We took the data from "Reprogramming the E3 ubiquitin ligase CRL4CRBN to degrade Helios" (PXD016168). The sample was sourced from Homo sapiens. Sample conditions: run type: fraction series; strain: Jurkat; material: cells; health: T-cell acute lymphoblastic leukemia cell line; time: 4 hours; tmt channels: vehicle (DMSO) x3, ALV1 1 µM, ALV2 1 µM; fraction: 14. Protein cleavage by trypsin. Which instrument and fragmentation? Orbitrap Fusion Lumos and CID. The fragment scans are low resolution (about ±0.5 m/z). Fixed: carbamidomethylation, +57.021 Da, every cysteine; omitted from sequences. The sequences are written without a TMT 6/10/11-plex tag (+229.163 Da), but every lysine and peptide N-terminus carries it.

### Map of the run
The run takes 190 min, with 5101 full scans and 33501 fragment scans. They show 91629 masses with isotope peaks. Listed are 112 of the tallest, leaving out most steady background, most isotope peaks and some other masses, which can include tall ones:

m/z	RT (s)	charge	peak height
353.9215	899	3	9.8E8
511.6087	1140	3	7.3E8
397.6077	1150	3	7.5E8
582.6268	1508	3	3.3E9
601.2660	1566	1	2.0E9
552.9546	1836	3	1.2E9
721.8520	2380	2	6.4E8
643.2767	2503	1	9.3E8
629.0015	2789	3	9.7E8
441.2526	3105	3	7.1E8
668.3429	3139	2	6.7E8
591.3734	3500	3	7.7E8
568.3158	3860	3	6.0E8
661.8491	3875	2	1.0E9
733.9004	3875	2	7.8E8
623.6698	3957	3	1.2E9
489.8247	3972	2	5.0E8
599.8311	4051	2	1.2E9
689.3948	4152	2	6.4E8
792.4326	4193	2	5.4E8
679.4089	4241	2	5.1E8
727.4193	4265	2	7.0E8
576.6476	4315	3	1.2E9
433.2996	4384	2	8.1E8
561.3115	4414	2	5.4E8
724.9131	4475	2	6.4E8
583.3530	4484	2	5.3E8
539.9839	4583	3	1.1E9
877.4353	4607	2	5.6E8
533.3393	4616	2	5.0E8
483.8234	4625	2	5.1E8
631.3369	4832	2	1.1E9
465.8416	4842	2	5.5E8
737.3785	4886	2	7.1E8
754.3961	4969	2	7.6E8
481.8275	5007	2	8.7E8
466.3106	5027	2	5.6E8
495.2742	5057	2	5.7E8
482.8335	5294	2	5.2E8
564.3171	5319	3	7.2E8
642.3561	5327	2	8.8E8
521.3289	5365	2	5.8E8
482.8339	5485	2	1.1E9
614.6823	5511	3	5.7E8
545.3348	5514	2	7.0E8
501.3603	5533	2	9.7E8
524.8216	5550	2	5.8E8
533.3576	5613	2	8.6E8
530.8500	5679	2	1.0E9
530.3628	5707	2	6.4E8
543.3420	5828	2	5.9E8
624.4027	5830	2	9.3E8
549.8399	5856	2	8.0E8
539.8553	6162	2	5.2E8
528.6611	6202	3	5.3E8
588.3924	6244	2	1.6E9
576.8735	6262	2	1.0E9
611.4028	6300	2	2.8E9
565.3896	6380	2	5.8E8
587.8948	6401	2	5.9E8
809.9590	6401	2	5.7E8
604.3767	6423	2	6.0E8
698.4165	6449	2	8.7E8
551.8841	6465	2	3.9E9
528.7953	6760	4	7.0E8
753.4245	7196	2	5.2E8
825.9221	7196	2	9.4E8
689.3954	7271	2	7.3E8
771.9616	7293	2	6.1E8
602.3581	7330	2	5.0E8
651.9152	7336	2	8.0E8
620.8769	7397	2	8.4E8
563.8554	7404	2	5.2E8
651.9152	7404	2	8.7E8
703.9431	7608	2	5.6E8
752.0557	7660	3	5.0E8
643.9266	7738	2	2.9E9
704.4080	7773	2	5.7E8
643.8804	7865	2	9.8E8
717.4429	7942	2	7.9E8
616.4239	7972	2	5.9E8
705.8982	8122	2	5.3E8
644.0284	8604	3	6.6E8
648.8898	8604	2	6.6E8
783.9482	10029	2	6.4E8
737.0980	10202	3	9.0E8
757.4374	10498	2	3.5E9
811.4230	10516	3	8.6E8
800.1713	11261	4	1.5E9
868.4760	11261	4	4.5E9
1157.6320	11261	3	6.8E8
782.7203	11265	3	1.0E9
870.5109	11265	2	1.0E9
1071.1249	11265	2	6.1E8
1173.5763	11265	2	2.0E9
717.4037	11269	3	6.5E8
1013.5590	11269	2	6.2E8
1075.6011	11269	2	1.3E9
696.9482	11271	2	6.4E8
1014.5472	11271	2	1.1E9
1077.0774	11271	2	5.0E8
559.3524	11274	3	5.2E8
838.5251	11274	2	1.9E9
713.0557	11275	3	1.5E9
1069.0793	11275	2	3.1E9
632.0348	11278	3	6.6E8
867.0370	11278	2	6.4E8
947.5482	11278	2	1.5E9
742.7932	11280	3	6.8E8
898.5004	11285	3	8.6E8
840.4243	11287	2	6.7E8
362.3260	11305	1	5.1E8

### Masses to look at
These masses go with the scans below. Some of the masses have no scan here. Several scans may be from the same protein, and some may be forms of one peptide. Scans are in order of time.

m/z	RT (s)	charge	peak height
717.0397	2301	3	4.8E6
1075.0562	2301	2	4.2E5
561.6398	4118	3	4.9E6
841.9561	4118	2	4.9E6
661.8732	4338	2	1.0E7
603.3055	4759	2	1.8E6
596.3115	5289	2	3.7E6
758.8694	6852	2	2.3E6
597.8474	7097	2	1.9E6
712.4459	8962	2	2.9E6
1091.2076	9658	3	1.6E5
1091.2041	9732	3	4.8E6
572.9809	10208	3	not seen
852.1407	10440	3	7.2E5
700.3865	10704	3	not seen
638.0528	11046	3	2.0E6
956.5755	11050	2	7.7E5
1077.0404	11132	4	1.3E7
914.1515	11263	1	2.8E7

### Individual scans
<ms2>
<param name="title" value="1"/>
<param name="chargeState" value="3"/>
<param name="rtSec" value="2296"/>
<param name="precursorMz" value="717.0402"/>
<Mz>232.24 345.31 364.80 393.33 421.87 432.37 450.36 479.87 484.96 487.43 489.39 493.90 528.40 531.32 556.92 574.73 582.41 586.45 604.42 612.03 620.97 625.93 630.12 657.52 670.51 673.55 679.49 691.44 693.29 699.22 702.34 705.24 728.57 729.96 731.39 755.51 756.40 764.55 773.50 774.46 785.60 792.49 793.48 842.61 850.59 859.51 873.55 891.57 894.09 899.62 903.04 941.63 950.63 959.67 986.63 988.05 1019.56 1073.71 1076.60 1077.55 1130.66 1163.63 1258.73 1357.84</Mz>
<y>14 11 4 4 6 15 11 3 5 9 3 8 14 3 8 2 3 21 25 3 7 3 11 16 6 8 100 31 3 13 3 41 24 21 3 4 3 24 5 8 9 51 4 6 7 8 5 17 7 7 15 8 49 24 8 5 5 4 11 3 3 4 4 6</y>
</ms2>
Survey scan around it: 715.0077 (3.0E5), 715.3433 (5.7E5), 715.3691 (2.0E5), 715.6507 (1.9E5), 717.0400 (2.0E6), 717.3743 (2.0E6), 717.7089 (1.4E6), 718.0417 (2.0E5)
Annotation: 232.24 is y2 +GR, 345.31 is y3 +I, 432.37 is y4 +S, 489.39 is y5 +G, 604.42 is y6 +N(deam), 691.44 is y7 +S, 792.49 is y8 +T, 891.57 is y9 +V, 1019.56 is y10 +Q, 1076.60 is y11 +G, 1163.63 is y12 +S, 582.41 is y12^2+, 625.93 is y13^2+ +S, 487.43 is b3 +SAV, 586.45 is b4 +V, 657.52 is b5 +A, 728.57 is b6 +A, 785.60 is b7 +G, 842.61 is b8 +G, 899.62 is b9 +G, 450.36 is b9^2+, 986.63 is b10 +S, 493.90 is b10^2+, 1073.71 is b11 +S, 1130.66 is b12 +G, 1258.73 is b13 +Q, 630.12 is b13^2+, 1357.84 is b14 +V, 679.49 is b14^2+, 729.96 is b15^2+ +T, 859.51 is b18^2+ +SN(deam)G, 903.04 is b19^2+ +S, 959.67 is b20^2+ +I, 988.05 is b21^2+ +G, 774.46 is y8-H2O, 873.55 is y9-H2O, 528.40 is b11-H2O^2+, 556.92 is b12-H2O^2+, 620.97 is b13-H2O^2+, 670.51 is b14-H2O^2+, 764.55 is b16-H2O^2+, 850.59 is b18-H2O^2+, 894.09 is b19-H2O^2+, 950.63 is b20-H2O^2+, 793.48 is y8 13C, 1077.55 is y11 13C
Leading candidate: SAVVAAGGGSSGQVTSN(deam)GSIGR (near certain)

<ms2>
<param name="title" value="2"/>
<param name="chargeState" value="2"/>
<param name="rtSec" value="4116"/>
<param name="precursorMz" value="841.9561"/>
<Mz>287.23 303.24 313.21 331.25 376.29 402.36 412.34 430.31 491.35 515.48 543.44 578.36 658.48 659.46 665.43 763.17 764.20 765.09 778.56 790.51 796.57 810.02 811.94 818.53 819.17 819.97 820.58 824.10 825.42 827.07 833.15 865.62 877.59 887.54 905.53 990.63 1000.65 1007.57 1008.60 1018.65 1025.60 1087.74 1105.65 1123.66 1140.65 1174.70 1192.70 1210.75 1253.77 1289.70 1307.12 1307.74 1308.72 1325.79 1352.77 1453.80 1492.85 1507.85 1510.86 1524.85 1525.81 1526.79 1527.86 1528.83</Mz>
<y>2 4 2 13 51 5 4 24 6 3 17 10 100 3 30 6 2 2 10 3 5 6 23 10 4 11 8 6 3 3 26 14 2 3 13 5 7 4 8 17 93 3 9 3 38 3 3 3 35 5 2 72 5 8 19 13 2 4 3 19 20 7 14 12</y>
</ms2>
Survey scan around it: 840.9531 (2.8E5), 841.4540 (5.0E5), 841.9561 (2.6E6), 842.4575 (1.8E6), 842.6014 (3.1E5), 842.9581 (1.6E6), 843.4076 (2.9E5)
Annotation: 376.29 is y1 +K, 491.35 is y2 +D, 578.36 is y3 +S, 665.43 is y4 +S, 778.56 is y5 +I, 865.62 is y6 +S, 1025.60 is y7 +C, 1140.65 is y8 +D, 1253.77 is y9 +I, 1352.77 is y10 +V, 331.25 is b1 +T, 430.31 is b2 +V, 543.44 is b3 +I, 658.48 is b4 +D, 818.53 is b5 +C, 905.53 is b6 +S, 1018.65 is b7 +I, 1105.65 is b8 +S, 1192.70 is b9 +S, 1307.74 is b10 +D, 1007.57 is y7-H2O, 1008.60 is y7-NH3, 1123.66 is y8-NH3, 412.34 is b2-H2O, 887.54 is b6-H2O, 1000.65 is b7-H2O, 1087.74 is b8-H2O, 1174.70 is b9-H2O, 1289.70 is b10-H2O, 303.24 is a1, 402.36 is a2, 515.48 is a3, 790.51 is a5, 877.59 is a6, 990.63 is a7, 833.15 is p-H2O^2+, 659.46 is b4 13C, 1308.72 is b10 13C
Leading candidate: TVIDCSISSDK (near certain)

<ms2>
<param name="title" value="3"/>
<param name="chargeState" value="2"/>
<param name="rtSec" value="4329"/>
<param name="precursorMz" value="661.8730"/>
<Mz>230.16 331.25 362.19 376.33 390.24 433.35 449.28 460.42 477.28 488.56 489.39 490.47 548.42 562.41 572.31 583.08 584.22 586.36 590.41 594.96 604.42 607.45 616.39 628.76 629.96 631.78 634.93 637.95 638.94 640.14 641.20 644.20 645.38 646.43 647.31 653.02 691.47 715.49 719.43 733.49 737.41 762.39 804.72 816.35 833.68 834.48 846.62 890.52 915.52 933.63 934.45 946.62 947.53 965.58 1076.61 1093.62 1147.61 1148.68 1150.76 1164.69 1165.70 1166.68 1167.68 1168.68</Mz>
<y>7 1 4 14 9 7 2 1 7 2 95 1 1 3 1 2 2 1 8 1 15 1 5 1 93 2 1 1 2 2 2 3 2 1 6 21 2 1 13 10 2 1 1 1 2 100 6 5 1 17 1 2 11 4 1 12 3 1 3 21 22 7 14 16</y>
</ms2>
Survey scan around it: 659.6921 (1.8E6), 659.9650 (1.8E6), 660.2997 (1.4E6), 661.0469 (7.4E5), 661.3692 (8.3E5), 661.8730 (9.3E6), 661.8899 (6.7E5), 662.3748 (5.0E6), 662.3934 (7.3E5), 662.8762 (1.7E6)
Annotation: 376.33 is y1 +K, 489.39 is y2 +L, 604.42 is y3 +D, 733.49 is y4 +E, 846.62 is y5 +L, 933.63 is y6 +S, 390.24 is b1 +C, 477.28 is b2 +S, 590.41 is b3 +L, 719.43 is b4 +E, 834.48 is b5 +D, 947.53 is b6 +L, 362.19 is a1, 562.41 is a3, 691.47 is a4, 653.02 is p-H2O^2+, 490.47 is y2 13C, 934.45 is y6 13C
Leading candidate: CSLEDLK (near certain)

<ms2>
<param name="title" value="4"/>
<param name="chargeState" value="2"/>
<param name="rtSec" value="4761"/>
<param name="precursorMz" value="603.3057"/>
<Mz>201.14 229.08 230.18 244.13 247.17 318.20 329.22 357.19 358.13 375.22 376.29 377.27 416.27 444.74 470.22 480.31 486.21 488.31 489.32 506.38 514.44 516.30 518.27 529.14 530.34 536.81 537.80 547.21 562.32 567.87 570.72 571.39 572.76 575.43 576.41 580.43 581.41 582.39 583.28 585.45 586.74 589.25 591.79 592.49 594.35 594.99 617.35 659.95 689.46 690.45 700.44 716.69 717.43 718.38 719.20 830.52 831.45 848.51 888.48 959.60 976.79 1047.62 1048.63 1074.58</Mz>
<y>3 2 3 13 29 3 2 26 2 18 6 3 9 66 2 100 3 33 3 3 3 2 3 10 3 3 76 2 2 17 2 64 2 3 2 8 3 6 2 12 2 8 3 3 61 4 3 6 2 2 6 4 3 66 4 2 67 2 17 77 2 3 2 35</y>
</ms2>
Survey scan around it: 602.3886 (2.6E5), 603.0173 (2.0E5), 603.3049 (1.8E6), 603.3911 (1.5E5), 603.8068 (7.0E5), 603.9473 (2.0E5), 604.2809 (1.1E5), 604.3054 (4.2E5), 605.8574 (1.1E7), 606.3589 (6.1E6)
Annotation: 247.17 is y2 +DI, 318.20 is y3 +A, 375.22 is y4 +G, 488.31 is y5 +L, 617.35 is y6 +E, 518.27 is b2 +QC, 589.25 is b3 +A, 718.38 is b4 +E, 831.45 is b5 +L, 888.48 is b6 +G, 959.60 is b7 +A, 1074.58 is b8 +D, 229.08 is y2-H2O, 230.18 is y2-NH3, 357.19 is y4-H2O, 470.22 is y5-H2O, 571.39 is b3-H2O, 700.44 is b4-H2O, 594.35 is p-H2O^2+, 376.29 is y4 13C, 489.32 is y5 13C, 719.20 is b4 13C
Leading candidate: QCAELGADI (near certain)

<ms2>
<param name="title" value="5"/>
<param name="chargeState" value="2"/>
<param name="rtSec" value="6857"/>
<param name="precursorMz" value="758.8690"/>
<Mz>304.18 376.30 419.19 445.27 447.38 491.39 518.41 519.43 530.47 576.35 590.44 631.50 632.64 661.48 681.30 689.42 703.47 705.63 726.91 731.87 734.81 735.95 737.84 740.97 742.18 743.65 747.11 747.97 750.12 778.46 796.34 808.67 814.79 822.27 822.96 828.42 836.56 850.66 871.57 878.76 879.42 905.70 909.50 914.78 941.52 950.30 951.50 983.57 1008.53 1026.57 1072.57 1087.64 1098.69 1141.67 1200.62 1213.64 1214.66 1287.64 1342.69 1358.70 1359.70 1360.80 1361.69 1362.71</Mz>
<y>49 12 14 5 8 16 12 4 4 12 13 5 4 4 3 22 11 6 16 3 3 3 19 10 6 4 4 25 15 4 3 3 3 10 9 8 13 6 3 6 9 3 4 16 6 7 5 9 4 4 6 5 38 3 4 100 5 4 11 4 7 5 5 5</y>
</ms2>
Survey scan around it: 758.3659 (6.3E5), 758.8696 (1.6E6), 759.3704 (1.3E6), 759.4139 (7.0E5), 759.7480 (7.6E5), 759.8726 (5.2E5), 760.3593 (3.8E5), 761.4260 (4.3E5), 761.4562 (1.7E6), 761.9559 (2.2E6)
Annotation: 304.18 is y2 +ER, 419.19 is y3 +D, 681.30 is y5 +FD, 828.42 is y6 +F, 941.52 is y7 +I, 1072.57 is y8 +M, 1200.62 is y9 +Q, 445.27 is b2 +SQ, 576.35 is b3 +M, 689.42 is b4 +I, 836.56 is b5 +F, 983.57 is b6 +F, 1098.69 is b7 +D, 1213.64 is b8 +D, 1342.69 is b9 +E, 661.48 is a4, 750.12 is p-H2O^2+, 1214.66 is b8 13C
Leading candidate: SQMIFFDDER (near certain)

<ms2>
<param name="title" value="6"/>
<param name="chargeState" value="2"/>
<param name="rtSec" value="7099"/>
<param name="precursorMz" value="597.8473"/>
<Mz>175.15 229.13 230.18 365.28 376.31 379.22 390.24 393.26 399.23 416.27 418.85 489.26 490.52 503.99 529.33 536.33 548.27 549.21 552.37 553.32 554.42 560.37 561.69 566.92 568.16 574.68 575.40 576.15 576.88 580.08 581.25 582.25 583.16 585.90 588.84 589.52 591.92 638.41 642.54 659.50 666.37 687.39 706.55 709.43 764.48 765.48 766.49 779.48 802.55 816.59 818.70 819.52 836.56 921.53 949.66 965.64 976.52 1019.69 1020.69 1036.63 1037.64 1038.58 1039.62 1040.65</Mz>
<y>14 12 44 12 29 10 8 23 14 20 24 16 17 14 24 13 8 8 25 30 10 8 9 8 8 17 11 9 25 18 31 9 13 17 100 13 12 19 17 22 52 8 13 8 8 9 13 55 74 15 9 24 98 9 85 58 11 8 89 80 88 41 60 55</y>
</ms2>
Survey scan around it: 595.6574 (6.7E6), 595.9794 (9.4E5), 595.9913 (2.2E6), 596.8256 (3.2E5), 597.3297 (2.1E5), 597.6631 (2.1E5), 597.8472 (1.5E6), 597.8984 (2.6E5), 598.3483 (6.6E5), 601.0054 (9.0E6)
Annotation: 175.15 is y1 +R, 416.27 is y4 +GLA, 529.33 is y5 +L, 642.54 is y6 +I, 802.55 is y7 +C, 393.26 is b1 +Y, 553.32 is b2 +C, 666.37 is b3 +I, 779.48 is b4 +L, 836.56 is b5 +G, 949.66 is b6 +L, 1020.69 is b7 +A, 229.13 is y2-NH3, 399.23 is y4-NH3, 365.28 is a1, 638.41 is a3, 588.84 is p-H2O^2+, 554.42 is b2 13C
Leading candidate: YCILGLAR (near certain)

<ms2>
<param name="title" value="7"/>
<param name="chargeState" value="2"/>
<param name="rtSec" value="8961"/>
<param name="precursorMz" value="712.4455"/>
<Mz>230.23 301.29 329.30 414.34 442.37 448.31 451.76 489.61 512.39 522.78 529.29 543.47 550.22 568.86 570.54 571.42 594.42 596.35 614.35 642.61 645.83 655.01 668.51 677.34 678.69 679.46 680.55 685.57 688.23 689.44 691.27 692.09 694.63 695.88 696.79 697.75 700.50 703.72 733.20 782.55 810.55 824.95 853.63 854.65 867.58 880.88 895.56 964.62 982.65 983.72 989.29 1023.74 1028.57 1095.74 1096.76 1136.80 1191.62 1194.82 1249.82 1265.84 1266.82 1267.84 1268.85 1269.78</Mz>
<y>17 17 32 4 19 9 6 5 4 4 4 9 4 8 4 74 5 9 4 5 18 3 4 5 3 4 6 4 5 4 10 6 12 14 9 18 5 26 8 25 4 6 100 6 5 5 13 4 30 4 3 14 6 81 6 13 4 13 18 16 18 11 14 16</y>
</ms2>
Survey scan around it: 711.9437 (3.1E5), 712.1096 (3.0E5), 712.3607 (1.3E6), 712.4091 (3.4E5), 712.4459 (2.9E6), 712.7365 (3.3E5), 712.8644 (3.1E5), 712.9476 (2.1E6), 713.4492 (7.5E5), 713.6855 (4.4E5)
Annotation: 529.29 is y4, 642.61 is y5 +I, 853.63 is y7 +PN, 982.65 is y8 +E, 1095.74 is y9 +L, 329.30 is b1 +V, 442.37 is b2 +L, 571.42 is b3 +E, 668.51 is b4 +P, 782.55 is b5 +N, 895.56 is b6 +I, 1023.74 is b7 +Q, 1136.80 is b8 +L, 1249.82 is b9 +I, 512.39 is y4-NH3, 964.62 is y8-H2O, 301.29 is a1, 414.34 is a2, 543.47 is a3, 867.58 is a6, 703.72 is p-H2O^2+, 854.65 is y7 13C, 983.72 is y8 13C, 1096.76 is y9 13C
Leading candidate: VLEPNIQLIR (near certain)

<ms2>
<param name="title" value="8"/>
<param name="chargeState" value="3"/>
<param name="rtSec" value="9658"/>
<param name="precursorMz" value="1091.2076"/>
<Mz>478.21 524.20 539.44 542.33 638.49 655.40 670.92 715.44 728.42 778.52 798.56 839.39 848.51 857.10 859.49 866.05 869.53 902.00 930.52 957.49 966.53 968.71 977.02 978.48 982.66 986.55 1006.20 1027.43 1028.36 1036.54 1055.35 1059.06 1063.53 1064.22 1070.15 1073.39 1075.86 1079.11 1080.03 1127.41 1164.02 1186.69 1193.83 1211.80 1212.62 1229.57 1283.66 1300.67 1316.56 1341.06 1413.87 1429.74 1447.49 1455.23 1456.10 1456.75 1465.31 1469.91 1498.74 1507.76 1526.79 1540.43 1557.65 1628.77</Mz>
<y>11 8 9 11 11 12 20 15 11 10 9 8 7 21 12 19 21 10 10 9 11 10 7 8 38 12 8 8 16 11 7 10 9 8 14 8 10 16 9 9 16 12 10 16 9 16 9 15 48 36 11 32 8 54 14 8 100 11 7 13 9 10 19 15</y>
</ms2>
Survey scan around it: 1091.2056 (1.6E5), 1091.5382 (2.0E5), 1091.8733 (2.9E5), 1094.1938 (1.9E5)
Annotation: 478.21 is y4, 728.42 is y6 +HL, 986.55 is y8 +EE, 1229.57 is y10 +NE, 1316.56 is y11 +S, 1429.74 is y12 +L, 715.44 is y12^2+, 1557.65 is y13 +Q, 1628.77 is y14 +A, 902.00 is y16^2+ +SS, 966.53 is y17^2+ +E, 1465.31 is y26^2+, 539.44 is b3 +IPV, 638.49 is b4 +V, 798.56 is b5 +C, 869.53 is b6 +A, 982.66 is b7 +L, 1211.80 is b9 +TQ, 1469.91 is b11 +EE, 978.48 is b16^2+, 1079.11 is b18^2+ +SN, 1341.06 is b22^2+, 1455.23 is b24^2+ +LD, 1498.74 is b25^2+ +S, 839.39 is y7-H2O, 1070.15 is b18-H2O^2+, 1540.43 is b26-H2O^2+, 1212.62 is b9 13C
Leading candidate: IPVVCALTQEESSAQLSNEEEHLDSTR (near certain)

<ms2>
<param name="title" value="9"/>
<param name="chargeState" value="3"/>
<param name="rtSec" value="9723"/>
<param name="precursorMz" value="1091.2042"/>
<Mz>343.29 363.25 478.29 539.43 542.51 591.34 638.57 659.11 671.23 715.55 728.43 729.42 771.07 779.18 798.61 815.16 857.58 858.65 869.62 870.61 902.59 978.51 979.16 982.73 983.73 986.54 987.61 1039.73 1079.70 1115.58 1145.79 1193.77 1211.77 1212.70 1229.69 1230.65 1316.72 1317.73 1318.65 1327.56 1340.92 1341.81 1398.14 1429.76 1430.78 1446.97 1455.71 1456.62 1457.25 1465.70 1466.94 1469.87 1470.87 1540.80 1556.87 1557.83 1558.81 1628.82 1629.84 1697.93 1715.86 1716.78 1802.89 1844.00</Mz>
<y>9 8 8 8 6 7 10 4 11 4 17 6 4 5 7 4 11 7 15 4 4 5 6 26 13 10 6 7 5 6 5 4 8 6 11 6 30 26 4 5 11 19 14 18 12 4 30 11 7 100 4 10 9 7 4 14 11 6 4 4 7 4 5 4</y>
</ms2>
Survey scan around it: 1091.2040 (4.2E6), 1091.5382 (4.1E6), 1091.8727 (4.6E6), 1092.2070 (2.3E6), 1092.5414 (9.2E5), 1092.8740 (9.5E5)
Same precursor as scan 8. The peaks in common include scan 8's y6, y8, y10, y11, y12, y12^2+, y13 and y14.
Annotation: 363.25 is y3 +STR, 478.29 is y4 +D, 591.34 is y5 +L, 728.43 is y6 +H, 857.58 is y7 +E, 986.54 is y8 +E, 1115.58 is y9 +E, 1229.69 is y10 +N, 1316.72 is y11 +S, 659.11 is y11^2+, 1429.76 is y12 +L, 715.55 is y12^2+, 1557.83 is y13 +Q, 1628.82 is y14 +A, 815.16 is y14^2+, 1715.86 is y15 +S, 1802.89 is y16 +S, 1145.79 is y20^2+, 343.29 is b1 +I, 539.43 is b3 +PV, 638.57 is b4 +V, 798.61 is b5 +C, 869.62 is b6 +A, 982.73 is b7 +L, 1211.77 is b9 +TQ, 1340.92 is b10 +E, 671.23 is b10^2+, 1469.87 is b11 +E, 1556.87 is b12 +S, 1398.14 is b23^2+, 729.42 is y6 13C, 870.61 is b6 13C, 983.73 is b7 13C, 987.61 is y8 13C, 1230.65 is y10 13C, 1430.78 is y12 13C, 1470.87 is b11 13C, 1558.81 is y13 13C, 1629.84 is y14 13C, 1716.78 is y15 13C
Leading candidate: IPVVCALTQEESSAQLSNEEEHLDSTR (near certain)

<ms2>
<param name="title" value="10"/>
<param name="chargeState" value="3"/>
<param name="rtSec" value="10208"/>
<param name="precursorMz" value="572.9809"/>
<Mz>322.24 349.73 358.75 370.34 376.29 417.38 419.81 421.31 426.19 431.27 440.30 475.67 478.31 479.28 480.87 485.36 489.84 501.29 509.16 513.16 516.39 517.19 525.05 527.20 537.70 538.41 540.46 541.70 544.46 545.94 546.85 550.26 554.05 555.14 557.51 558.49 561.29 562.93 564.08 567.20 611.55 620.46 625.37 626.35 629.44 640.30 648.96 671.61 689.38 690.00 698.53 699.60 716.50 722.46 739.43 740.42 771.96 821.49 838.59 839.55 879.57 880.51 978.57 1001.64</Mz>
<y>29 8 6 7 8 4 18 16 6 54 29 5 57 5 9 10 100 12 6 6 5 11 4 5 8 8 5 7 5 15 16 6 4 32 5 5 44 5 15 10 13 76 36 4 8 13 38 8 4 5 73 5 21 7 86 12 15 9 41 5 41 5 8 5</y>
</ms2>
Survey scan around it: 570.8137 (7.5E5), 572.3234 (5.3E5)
Annotation: 322.24 is y2 +FR, 421.31 is y3 +V, 478.31 is y4 +G, 625.37 is y5 +F, 739.43 is y6 +N, 370.34 is y6^2+, 838.59 is y7 +V, 419.81 is y7^2+, 1001.64 is y8 +Y, 501.29 is y8^2+, 485.36 is b3 +AAL, 629.44 is b5 +SG, 716.50 is b6 +S, 879.57 is b7 +Y, 440.30 is b7^2+, 978.57 is b8 +V, 489.84 is b8^2+, 546.85 is b9^2+ +N, 620.46 is b10^2+ +F, 648.96 is b11^2+ +G, 698.53 is b12^2+ +V, 771.96 is b13^2+ +F, 821.49 is y7-NH3, 431.27 is b7-H2O^2+, 480.87 is b8-H2O^2+, 689.38 is b12-H2O^2+, 544.46 is a4, 611.55 is b10-H2O^2+ or b5-H2O, 567.20 is p-H2O^3+, 479.28 is y4 13C, 626.35 is y5 13C, 740.42 is y6 13C, 839.55 is y7 13C, 880.51 is b7 13C
Leading candidate: AALSGSYVNFGVFR (near certain)

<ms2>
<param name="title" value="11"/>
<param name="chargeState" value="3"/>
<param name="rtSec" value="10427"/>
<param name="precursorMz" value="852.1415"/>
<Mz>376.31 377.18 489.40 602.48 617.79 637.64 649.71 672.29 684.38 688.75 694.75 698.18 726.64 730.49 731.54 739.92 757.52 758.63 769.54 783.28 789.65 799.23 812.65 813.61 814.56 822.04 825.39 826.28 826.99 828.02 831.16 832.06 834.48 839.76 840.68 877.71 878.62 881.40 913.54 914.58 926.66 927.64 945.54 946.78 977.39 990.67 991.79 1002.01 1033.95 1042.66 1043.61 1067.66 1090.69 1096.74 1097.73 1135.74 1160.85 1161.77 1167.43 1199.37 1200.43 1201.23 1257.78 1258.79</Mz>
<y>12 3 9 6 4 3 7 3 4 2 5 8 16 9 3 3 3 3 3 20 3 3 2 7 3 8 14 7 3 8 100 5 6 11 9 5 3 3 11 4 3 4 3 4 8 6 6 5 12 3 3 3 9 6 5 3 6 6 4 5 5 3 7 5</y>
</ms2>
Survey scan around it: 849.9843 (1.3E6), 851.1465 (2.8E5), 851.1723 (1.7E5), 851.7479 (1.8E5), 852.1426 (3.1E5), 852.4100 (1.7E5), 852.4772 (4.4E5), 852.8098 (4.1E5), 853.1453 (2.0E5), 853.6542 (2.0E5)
Annotation: 376.31 is y1 +K, 489.40 is y2 +L, 602.48 is y3 +L, 730.49 is y4 +Q, 877.71 is y5 +M(ox), 990.67 is y6 +L, 1160.85 is y8 +GL, 684.38 is b4, 913.54 is b6 +ND, 1042.66 is b7 +E, 1257.78 is b9 +SQ, 698.18 is b10^2+ +H, 726.64 is b11^2+ +G, 783.28 is b12^2+ +L, 839.76 is b13^2+ +L, 977.39 is b15^2+ +M(ox)Q, 1033.95 is b16^2+ +L, 377.18 is y1 13C, 731.54 is y4 13C, 878.62 is y5 13C, 914.58 is b6 13C, 1258.79 is b9 13C
Leading candidate: NLNLNDESQHGLLM(ox)QLLK (near certain)

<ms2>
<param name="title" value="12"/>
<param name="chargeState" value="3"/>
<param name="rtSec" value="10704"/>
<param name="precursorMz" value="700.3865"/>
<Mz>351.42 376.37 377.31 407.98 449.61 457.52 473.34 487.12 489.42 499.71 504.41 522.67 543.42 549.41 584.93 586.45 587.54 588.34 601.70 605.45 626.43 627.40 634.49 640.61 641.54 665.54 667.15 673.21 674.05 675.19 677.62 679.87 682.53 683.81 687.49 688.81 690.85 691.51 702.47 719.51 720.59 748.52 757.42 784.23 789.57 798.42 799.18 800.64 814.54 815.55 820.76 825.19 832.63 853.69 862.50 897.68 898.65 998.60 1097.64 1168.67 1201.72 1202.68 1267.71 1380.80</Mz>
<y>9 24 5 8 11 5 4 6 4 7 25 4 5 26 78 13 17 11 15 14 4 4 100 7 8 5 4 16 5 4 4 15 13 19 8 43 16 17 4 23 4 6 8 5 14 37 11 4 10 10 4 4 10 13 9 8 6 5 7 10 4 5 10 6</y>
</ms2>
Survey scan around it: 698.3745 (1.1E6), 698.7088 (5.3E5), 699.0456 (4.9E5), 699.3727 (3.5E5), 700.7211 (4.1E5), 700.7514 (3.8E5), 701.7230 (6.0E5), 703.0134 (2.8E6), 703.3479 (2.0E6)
Annotation: 376.37 is y1 +K, 504.41 is y2 +Q, 605.45 is y3 +T, 719.51 is y4 +N, 832.63 is y5 +L, 998.60 is b6, 1097.64 is b7 +V, 549.41 is b7^2+, 1168.67 is b8 +A, 584.93 is b8^2+, 1267.71 is b9 +V, 634.49 is b9^2+, 1380.80 is b10 +L, 690.85 is b10^2+, 798.42 is b12^2+ +NT, 862.50 is b13^2+ +Q, 587.54 is y3-H2O, 702.47 is y4-NH3, 814.54 is y5-H2O, 789.57 is b12-H2O^2+, 853.69 is b13-H2O^2+, 377.31 is y1 13C, 720.59 is y4 13C
Leading candidate: TDLEM(ox)YVAVLNTQK (near certain)

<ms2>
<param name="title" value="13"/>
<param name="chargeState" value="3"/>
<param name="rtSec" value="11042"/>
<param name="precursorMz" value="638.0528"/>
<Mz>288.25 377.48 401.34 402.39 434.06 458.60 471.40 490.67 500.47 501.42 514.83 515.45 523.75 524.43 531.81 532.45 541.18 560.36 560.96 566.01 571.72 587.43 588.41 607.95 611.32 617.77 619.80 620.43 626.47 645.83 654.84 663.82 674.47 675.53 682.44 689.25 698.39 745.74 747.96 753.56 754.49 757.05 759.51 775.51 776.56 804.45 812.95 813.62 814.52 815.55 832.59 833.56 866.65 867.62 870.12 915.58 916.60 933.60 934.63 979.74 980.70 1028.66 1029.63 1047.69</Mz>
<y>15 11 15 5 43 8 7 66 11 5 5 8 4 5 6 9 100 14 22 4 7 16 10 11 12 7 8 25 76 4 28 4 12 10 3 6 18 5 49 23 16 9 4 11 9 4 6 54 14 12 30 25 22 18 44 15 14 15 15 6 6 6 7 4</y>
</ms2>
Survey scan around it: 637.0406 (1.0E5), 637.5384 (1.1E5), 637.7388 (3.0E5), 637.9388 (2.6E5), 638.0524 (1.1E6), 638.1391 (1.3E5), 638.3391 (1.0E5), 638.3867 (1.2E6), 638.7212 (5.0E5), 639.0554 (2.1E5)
Annotation: 288.25 is y2 +LR, 401.34 is y3 +L, 500.47 is y4 +V, 587.43 is y5 +S, 674.47 is y6 +S, 775.51 is y7 +T, 832.59 is y8 +G, 933.60 is y9 +T, 471.40 is b2 +LQ, 682.44 is b5 +PGG, 753.56 is b6 +A, 377.48 is b6^2+, 866.65 is b7 +L, 434.06 is b7^2+, 979.74 is b8 +L, 490.67 is b8^2+, 541.18 is b9^2+ +T, 812.95 is b15^2+, 915.58 is y9-H2O, 1028.66 is y10-H2O, 1029.63 is y10-NH3, 514.83 is y10-H2O^2+, 560.36 is b10-H2O^2+, 402.39 is y3 13C
Leading candidate: LQPGGALLTGTSSVLLR (near certain)

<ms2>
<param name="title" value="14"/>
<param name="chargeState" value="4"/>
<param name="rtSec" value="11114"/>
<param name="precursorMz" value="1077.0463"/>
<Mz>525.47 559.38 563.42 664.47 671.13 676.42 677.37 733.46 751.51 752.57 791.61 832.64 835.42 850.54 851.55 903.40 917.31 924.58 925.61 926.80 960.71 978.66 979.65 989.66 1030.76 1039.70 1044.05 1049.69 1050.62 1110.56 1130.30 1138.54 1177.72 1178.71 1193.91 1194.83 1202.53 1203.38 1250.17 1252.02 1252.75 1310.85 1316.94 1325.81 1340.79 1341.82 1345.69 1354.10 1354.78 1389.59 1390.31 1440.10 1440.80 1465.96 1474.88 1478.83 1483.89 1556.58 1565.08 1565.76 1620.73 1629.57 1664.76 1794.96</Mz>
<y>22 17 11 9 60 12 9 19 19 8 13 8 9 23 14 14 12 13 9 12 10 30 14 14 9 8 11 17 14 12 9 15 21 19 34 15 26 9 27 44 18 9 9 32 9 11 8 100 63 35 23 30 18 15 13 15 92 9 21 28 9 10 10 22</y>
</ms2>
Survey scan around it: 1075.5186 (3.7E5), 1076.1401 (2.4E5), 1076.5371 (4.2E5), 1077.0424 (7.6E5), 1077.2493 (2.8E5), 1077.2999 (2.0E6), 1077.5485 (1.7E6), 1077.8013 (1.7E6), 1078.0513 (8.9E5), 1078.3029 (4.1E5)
Annotation: 559.38 is y5, 924.58 is y8 +HLD, 1039.70 is y9 +D, 1110.56 is y10 +A, 917.31 is y17^2+, 1030.76 is y19^2+ +NL, 1138.54 is y21^2+ +QS, 1202.53 is y22^2+ +Q, 1252.02 is y23^2+ +V, 1354.10 is y25^2+ +GF, 1389.59 is y26^2+ +A, 926.80 is y26^3+, 1565.08 is y29^2+ +YST, 1664.76 is y31^2+ +AQ, 563.42 is b3 +AVY, 664.47 is b4 +T, 751.51 is b5 +S, 850.54 is b6 +V, 978.66 is b7 +Q, 1049.69 is b8 +A, 1177.72 is b9 +Q, 1340.79 is b10 +Y, 671.13 is b10^2+, 1478.83 is y14-NH3, 733.46 is b5-H2O, 832.64 is b6-H2O, 752.57 is b5 13C, 851.55 is b6 13C, 925.61 is y8 13C, 979.65 is b7 13C, 1050.62 is b8 13C, 1178.71 is b9 13C
Leading candidate: AVYTSVQAQYSTAGFVQQSNLLSHSVQAADHLDSISPR (near certain)

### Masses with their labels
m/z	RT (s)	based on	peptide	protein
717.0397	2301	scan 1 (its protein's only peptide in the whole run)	SAVVAAGGGSSGQVTSN(deam)GSIGR	CLPTM1 (rests on one peptide)
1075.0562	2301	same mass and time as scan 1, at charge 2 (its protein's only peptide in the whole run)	SAVVAAGGGSSGQVTSN(deam)GSIGR	CLPTM1 (rests on one peptide)
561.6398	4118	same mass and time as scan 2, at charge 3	TVIDCSISSDK	TFDP2
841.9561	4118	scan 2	TVIDCSISSDK	TFDP2
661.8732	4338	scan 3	CSLEDLK	TFDP2
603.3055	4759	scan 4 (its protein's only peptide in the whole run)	QCAELGADI	LZTR1 (rests on one peptide)
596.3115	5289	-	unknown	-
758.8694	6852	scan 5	SQMIFFDDER	MDP1
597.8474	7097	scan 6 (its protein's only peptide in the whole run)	YCILGLAR	GRAMD1A (rests on one peptide)
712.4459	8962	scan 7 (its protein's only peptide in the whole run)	VLEPNIQLIR	ZBTB39 (rests on one peptide)
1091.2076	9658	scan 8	IPVVCALTQEESSAQLSNEEEHLDSTR	RABEP1
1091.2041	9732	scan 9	IPVVCALTQEESSAQLSNEEEHLDSTR	RABEP1
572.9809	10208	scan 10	AALSGSYVNFGVFR	XPO7
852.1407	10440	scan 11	NLNLNDESQHGLLM(ox)QLLK	XPO7
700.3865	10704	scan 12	TDLEM(ox)YVAVLNTQK	RABEP1
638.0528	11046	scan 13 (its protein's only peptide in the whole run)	LQPGGALLTGTSSVLLR	PEX6 (rests on one peptide)
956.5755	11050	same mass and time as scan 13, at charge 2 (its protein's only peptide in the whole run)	LQPGGALLTGTSSVLLR	PEX6 (rests on one peptide)
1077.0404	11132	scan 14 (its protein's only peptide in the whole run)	AVYTSVQAQYSTAGFVQQSNLLSHSVQAADHLDSISPR	Uncharacterized protein FLJ45252 (Q6ZSR9) (rests on one peptide)
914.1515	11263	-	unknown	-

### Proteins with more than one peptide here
- Scans 2 and 3: 2 peptides of Transcription factor Dp-2 (TFDP2, Q14188). These scans cover residues 285-295 and 329-335 of its 446 residues.
- Scans 8, 9 and 12: 2 peptides of Rab GTPase-binding effector protein 1 (RABEP1, Q15276). These scans cover residues 232-245 and 346-372 of its 862 residues.
- Scans 10 and 11: 2 peptides of Exportin-7 (XPO7, Q9UIA9). These scans cover residues 204-221 and 841-854 of its 1087 residues.